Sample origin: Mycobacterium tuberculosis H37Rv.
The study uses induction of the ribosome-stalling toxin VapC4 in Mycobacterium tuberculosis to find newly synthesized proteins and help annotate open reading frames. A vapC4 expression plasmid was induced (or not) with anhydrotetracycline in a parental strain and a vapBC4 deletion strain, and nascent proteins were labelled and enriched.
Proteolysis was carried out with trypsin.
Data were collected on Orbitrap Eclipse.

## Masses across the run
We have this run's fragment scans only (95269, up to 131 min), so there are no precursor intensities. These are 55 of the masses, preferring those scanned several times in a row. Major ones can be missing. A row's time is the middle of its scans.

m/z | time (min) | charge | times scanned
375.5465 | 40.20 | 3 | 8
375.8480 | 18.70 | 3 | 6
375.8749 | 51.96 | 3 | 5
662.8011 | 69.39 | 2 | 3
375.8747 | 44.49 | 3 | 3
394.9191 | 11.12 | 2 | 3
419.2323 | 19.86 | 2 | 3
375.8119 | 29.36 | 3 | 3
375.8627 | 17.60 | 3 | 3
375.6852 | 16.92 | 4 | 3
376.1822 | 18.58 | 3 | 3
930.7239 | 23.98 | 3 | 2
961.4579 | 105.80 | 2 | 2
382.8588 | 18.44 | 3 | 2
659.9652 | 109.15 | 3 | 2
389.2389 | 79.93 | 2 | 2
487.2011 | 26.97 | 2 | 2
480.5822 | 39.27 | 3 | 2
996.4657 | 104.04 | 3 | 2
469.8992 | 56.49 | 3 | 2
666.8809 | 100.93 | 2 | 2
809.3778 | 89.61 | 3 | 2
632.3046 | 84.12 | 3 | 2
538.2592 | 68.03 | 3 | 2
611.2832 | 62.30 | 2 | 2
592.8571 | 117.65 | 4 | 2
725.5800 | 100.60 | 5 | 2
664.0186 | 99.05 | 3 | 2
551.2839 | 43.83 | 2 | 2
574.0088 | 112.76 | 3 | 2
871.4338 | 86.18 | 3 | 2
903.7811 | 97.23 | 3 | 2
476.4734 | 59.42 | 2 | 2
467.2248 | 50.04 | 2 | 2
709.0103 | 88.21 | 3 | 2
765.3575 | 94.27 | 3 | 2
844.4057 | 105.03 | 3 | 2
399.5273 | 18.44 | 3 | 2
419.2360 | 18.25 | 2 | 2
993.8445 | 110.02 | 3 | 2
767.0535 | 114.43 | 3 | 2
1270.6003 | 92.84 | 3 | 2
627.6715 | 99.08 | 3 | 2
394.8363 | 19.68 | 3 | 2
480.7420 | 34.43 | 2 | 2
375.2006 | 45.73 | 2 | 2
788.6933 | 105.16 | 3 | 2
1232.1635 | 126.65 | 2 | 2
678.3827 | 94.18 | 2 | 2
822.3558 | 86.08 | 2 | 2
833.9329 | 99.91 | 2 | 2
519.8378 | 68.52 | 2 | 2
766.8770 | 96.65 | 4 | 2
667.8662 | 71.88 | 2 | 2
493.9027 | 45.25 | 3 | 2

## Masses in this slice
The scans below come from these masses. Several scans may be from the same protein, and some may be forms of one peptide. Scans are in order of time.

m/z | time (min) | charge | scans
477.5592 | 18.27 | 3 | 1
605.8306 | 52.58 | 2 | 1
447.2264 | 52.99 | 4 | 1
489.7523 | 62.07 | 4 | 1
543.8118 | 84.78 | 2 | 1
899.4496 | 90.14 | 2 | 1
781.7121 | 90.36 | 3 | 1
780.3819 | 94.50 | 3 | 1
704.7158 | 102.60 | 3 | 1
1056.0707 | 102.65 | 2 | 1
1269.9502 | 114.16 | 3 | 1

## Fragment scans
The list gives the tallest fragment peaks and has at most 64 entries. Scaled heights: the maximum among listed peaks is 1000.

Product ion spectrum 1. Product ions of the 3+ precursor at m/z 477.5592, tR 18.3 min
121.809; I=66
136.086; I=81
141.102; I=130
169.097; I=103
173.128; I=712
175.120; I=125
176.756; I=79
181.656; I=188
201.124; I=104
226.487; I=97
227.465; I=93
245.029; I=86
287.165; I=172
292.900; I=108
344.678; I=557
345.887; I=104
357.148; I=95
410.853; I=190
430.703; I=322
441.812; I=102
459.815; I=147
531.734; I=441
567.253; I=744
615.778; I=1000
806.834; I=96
Best match: TVPASDGDDRNQR (confidence 99%)
Source protein: Acyl-AMP synthetase (fadD31, I6Y7V6)
Peaks accounted for: y(1) 175.120, y(4) 2+ 287.165, y(5) 2+ 344.678, y(7) 2+ 430.703, y(9) 2+ 531.734, y(10) 2+ 567.253, y(11) 2+ 615.778, y(11) 3+ 410.853, b(2) 201.124, a(2) 173.128, int. PA-CO 141.102, int. PA 169.097

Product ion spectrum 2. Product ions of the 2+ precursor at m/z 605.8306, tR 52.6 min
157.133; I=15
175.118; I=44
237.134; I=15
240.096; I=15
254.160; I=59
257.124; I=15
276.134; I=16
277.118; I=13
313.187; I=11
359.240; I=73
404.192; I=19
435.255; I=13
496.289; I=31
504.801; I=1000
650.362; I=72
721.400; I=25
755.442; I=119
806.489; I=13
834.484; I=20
Best match: SDPRPALDAIR (confidence 90%)
Source protein: Acyl-AMP synthetase (fadD31, I6Y7V6)
Peaks accounted for: y(1) 175.118, y(3) 359.240, y(7) 755.442, y(9) 2+ 504.801, y(9)-NH3 2+ 496.289, int. PR 254.160, int. PRPALD 650.362

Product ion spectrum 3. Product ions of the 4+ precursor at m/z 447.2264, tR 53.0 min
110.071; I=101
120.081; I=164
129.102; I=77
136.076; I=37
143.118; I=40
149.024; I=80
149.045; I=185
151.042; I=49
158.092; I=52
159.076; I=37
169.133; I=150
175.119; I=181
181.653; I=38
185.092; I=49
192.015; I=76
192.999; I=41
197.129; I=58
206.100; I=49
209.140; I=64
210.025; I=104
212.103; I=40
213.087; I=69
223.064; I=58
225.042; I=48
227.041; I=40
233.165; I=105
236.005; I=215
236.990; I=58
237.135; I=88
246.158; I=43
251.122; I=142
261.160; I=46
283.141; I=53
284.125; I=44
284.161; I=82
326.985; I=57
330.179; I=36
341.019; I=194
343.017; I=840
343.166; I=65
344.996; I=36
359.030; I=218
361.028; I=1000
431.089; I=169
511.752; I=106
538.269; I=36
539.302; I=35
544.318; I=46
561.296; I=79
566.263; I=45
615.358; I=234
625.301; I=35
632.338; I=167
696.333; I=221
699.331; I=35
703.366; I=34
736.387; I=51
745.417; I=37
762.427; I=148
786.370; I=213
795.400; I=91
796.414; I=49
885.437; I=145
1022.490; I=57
Best match: PDAPNAVVHVSC(cam)GHVAR (confidence 99%)
Source protein: Acyl-AMP synthetase (fadD31, I6Y7V6)
Peaks accounted for: y(1) 175.119, y(2) 246.158, y(5) 539.302, y(6) 699.331, y(7) 786.370, y(8) 885.437, y(9) 1022.490, y(9) 2+ 511.752, y(10) 2+ 561.296, y(13) 2+ 703.366, b(2) 213.087, b(3) 284.125, b(6) 566.263, y(1)-NH3 158.092, a(2) 185.092, Imm-H 110.071

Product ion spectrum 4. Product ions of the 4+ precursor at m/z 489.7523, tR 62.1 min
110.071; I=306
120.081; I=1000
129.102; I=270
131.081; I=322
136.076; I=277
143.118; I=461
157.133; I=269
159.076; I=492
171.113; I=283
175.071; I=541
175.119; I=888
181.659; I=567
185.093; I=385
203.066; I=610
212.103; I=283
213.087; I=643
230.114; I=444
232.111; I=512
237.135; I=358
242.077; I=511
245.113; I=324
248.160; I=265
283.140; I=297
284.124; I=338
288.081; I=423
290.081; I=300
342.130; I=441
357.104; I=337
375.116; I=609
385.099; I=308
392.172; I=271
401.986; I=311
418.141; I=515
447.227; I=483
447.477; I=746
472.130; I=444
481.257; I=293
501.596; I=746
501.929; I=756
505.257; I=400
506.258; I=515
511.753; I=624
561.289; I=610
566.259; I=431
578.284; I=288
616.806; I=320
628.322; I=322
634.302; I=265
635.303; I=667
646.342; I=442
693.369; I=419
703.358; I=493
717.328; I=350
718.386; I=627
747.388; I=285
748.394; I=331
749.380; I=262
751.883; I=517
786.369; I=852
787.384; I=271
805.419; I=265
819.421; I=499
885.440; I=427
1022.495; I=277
Compared with scan 3, the neutral mass is about 170.10 Da heavier. Shared peaks include that scan's y(1), y(7), y(8), y(9), y(9) 2+, y(10) 2+ and y(13) 2+.
Best match: VAPDAPNAVVHVSC(cam)GHVAR (confidence 99%)
Source protein: Acyl-AMP synthetase (fadD31, I6Y7V6)
Peaks accounted for: y(1) 175.119, y(7) 786.369, y(8) 885.440, y(9) 1022.495, y(9) 2+ 511.753, y(10) 2+ 561.289, y(12) 2+ 646.342, y(13) 2+ 703.358, y(14) 2+ 751.883, y(14) 3+ 501.596, y(17) 4+ 447.227, b(2) 171.113, a(2) 143.118, int. APN 283.140, int. APD 284.124, int. PDAPNA 566.259, Imm-H 110.071, y(17) 4+ M+1 447.477, y(14) 3+ M+1 501.929

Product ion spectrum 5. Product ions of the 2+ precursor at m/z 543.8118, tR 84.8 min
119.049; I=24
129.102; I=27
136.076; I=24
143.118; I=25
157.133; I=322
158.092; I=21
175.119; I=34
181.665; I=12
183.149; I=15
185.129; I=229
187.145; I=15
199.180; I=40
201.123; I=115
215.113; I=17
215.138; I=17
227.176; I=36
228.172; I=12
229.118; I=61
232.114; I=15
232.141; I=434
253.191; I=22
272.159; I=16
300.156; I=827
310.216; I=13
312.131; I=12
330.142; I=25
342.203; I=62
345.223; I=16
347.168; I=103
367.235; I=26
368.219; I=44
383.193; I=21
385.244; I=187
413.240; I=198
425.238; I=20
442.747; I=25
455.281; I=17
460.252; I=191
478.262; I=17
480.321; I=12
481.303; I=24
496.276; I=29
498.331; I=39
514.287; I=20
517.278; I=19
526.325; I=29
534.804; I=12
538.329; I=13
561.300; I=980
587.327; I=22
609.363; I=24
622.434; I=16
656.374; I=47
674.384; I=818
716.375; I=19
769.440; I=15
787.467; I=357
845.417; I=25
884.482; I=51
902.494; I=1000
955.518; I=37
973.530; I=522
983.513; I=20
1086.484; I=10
Best match: IADLLTIDGR (confidence 99%)
Source protein: Acyl-AMP synthetase (fadD31, I6Y7V6)
Peaks accounted for: y(1) 175.119, y(2) 232.141, y(3) 347.168, y(4) 460.252, y(5) 561.300, y(6) 674.384, y(7) 787.467, y(8) 902.494, y(9) 973.530, b(2) 185.129, b(3) 300.156, b(4) 413.240, b(5) 526.325, y(1)-NH3 158.092, y(2)-NH3 215.113, y(3)-NH3 330.142, y(6)-H2O 656.374, y(8)-H2O 884.482, y(8)-H2O 2+ 442.747, y(9)-H2O 955.518, y(9)-H2O 2+ 478.262, b(6)-H2O 609.363, a(2) 157.133, a(3) 272.159, a(4) 385.244, a(5) 498.331, prec-H2O 2+ 534.804, int. LT-CO 187.145, int. LL-CO 199.180, int. DL-CO 201.123, int. LT 215.138, int. LL 227.176, int. DL 229.118, int. DLL 342.203
Probably mixed in: GLLKPIYEENQLGR, 3+, precursor 543.97. Ions: y(3) 345.223, y(5) 587.327, b(6) 622.434, y(6) 716.375, y(7) 845.417

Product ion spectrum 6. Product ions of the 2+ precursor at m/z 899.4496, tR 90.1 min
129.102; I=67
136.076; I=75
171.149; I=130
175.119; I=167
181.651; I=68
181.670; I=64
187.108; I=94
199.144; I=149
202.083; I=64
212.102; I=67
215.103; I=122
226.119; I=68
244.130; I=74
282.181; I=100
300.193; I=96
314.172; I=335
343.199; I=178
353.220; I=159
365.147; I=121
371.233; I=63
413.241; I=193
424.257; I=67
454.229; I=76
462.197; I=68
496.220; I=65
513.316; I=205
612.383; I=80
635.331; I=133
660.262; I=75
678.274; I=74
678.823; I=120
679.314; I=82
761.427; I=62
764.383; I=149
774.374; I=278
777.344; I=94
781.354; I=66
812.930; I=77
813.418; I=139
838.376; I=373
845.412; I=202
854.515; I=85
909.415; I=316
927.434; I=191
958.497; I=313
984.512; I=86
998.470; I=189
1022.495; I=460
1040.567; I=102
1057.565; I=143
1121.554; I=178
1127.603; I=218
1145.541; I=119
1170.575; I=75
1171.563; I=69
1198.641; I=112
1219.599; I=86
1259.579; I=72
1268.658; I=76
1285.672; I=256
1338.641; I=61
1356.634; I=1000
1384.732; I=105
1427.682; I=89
Best match: VVTAAPNFAYEW(kyn)AAQR (confidence 85%); or something unlisted (confidence 15%)
Source protein: Acyl-AMP synthetase (fadD31, I6Y7V6)
Peaks accounted for: y(1) 175.119, y(5) 635.331, y(6) 764.383, y(7) 927.434, y(8) 998.470, y(9) 1145.541, y(10) 1259.579, y(11) 1356.634, y(11) 2+ 678.823, y(12) 1427.682, b(2) 199.144, b(3) 300.193, b(4) 371.233, y(7)-H2O 909.415, y(11)-H2O 1338.641, b(3)-H2O 282.181, b(4)-H2O 353.220, b(5)-H2O 424.257, a(2) 171.149, int. TAA-H2O 226.119, int. TAA 244.130, int. VTAA 343.199, int. EW(kyn)AA 462.197, int. NFAY 496.220, Imm-Y 136.076

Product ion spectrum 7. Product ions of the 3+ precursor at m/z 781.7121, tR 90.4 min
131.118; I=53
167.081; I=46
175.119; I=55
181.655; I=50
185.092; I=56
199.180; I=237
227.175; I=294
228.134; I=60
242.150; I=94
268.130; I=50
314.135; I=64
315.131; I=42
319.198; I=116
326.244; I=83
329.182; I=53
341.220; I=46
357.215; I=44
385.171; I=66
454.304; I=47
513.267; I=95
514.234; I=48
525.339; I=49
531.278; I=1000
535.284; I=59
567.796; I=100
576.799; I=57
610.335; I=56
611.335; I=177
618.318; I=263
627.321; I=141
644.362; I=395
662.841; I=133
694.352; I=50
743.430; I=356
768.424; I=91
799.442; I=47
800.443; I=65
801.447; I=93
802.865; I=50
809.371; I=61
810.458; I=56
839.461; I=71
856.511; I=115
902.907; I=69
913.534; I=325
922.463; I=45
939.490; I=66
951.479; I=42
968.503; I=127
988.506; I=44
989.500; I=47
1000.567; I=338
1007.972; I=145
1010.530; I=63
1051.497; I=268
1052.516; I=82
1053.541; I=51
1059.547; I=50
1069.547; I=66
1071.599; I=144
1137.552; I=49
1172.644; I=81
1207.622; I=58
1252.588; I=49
Best match: LQSPLAEGSHADGSAIDDTW(kyn)LR (confidence 35%); or something unlisted (confidence 65%)
Source protein: Acyl-AMP synthetase (fadD31, I6Y7V6), if the peptide is right
Peaks accounted for: y(1) 175.119, y(5) 694.352, y(6) 809.371, y(7) 922.463, y(10) 1137.552, y(11) 1252.588, y(15) 2+ 802.865, y(17) 2+ 902.907, y(19) 2+ 1007.972, y(20) 2+ 1051.497, b(2) 242.150, b(3) 329.182

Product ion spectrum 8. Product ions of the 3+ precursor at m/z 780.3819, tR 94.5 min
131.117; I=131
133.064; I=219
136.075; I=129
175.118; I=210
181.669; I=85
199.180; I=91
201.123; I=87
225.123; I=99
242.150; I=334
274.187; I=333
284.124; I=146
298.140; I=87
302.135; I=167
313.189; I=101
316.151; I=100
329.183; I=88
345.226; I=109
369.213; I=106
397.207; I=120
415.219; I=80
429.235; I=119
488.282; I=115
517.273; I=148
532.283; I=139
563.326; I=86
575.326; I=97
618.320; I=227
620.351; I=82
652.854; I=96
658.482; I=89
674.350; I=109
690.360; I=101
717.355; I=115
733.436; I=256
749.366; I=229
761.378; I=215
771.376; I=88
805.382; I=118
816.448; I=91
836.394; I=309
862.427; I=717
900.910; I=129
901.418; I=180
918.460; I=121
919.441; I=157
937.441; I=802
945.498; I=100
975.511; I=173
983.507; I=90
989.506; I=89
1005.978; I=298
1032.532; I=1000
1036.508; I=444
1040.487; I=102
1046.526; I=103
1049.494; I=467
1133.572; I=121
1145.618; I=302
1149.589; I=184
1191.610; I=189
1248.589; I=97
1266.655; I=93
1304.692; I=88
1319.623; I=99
Best match: LQSPLAEGSHADGSAIDDTWLR (confidence 98%)
Source protein: Acyl-AMP synthetase (fadD31, I6Y7V6)
Peaks accounted for: y(1) 175.118, y(4) 575.326, y(5) 690.360, y(6) 805.382, y(7) 918.460, y(8) 989.506, y(10) 1133.572, y(11) 1248.589, y(12) 1319.623, y(17) 2+ 900.910, y(19) 2+ 1005.978, y(20) 2+ 1049.494, b(2) 242.150, b(3) 329.183, y(20)-H2O 2+ 1040.487, b(2)-NH3 225.123, int. SPLA 369.213, y(17) 2+ M+1 901.418
Probably mixed in: GIIHAAGITNDQLVTSMTGDAVR, 3+, precursor 780.74. Ions: y(2) 274.187, y(3) 345.226, y(5) 517.273, b(6) 563.326, y(6) 618.320, b(7) 620.351, b(8) 733.436, y(8) 836.394, y(9) 937.441, y(10) 1036.508, y(11) 1149.589, b(12) 1191.610, b(13) 1304.692

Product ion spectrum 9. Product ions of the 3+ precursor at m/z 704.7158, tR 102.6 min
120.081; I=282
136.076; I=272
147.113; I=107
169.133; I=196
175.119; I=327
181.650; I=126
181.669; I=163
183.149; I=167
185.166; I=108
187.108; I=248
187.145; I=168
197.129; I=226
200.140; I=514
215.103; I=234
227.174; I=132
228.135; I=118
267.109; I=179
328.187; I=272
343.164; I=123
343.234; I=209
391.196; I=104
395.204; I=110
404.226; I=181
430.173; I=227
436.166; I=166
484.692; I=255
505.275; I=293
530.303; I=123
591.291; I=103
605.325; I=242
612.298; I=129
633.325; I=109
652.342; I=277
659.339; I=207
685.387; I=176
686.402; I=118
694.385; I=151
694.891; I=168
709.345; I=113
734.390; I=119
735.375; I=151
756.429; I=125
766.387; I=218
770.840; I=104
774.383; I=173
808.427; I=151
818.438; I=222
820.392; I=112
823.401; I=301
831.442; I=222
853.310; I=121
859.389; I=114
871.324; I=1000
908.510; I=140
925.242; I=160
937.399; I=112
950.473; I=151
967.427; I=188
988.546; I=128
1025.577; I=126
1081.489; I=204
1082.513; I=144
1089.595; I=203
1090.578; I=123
Best match: PDSGIAALTPVTGLNVTLTDR with an M+1 precursor (confidence 90%)
Source protein: Probable enoyl-CoA hydratase EchA11 (Enoyl hydrase) (Unsaturated acyl-CoA hydratase) (Crotonase) (echA11, O06541)
Peaks accounted for: y(1) 175.119, y(3) 391.196, y(5) 605.325, y(7) 818.438, y(9) 988.546, y(10) 1089.595, b(7) 612.298, b(9)-H2O 808.427

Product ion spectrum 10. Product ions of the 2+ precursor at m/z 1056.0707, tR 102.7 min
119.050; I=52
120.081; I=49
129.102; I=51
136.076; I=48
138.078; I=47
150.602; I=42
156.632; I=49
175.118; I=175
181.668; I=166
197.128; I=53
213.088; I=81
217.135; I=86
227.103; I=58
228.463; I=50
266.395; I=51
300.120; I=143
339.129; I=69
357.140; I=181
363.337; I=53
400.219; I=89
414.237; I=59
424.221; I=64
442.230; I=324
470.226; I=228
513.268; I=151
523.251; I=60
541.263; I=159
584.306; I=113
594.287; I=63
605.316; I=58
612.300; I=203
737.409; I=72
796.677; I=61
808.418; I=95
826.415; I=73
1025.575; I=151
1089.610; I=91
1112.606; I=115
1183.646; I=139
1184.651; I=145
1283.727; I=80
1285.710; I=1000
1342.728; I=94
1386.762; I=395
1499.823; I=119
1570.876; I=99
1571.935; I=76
Best match: PDSGIAALTPVTGLNVTLTDR (confidence 99%)
Source protein: Probable enoyl-CoA hydratase EchA11 (Enoyl hydrase) (Unsaturated acyl-CoA hydratase) (Crotonase) (echA11, O06541)
Peaks accounted for: y(1) 175.118, y(5) 605.316, y(10) 1089.610, y(12) 1285.710, y(13) 1386.762, y(14) 1499.823, y(15) 1570.876, b(2) 213.088, b(3) 300.120, b(4) 357.140, b(5) 470.226, b(6) 541.263, b(7) 612.300, b(9) 826.415, b(4)-H2O 339.129, b(6)-H2O 523.251, b(7)-H2O 594.287, b(9)-H2O 808.418, a(5) 442.230, a(6) 513.268, a(7) 584.306, int. PV 197.128

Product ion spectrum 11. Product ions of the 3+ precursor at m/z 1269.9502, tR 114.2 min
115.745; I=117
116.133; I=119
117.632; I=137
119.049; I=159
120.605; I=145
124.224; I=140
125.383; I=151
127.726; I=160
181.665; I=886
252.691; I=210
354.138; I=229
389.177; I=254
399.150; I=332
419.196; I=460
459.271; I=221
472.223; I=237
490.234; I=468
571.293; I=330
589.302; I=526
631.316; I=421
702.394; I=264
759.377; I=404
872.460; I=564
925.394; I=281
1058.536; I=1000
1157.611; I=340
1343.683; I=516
Best match: SLW(diox)AVIVDPDTGPEAGAELPDGEIGEVWLQGDNVAR (confidence 40%); or something unlisted (confidence 60%)
Source protein: Acyl-AMP synthetase (fadD31, I6Y7V6), if the peptide is right
Peaks accounted for: y(4) 459.271, y(6) 631.316, y(7) 759.377, y(8) 872.460, y(9) 1058.536, y(10) 1157.611, y(12) 1343.683, b(3) 419.196, b(4) 490.234, b(5) 589.302, b(6) 702.394, b(4)-H2O 472.223, b(5)-H2O 571.293

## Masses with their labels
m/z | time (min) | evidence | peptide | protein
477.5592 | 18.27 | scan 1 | TVPASDGDDRNQR | fadD31
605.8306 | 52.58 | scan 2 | SDPRPALDAIR | fadD31
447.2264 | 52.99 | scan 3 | PDAPNAVVHVSC(cam)GHVAR | fadD31
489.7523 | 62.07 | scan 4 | VAPDAPNAVVHVSC(cam)GHVAR | fadD31
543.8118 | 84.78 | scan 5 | IADLLTIDGR | fadD31
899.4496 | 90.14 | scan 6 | VVTAAPNFAYEW(kyn)AAQR | fadD31
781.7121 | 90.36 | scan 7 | LQSPLAEGSHADGSAIDDTW(kyn)LR (only a guess) | fadD31, if the peptide is right
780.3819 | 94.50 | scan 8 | LQSPLAEGSHADGSAIDDTWLR | fadD31
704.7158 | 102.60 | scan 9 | PDSGIAALTPVTGLNVTLTDR with an M+1 precursor | echA11
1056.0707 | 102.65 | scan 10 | PDSGIAALTPVTGLNVTLTDR | echA11
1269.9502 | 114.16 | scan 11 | SLW(diox)AVIVDPDTGPEAGAELPDGEIGEVWLQGDNVAR (only a guess) | fadD31, if the peptide is right

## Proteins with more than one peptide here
- Scans 1, 2, 3, 4, 5, 6 and 8: 7 peptides of Acyl-AMP synthetase (fadD31, I6Y7V6). These scans cover residues 291-306, 391-409, 462-483, 501-510, 537-549 and 563-573 of its 620 residues. Scans 7 and 11 may belong here too.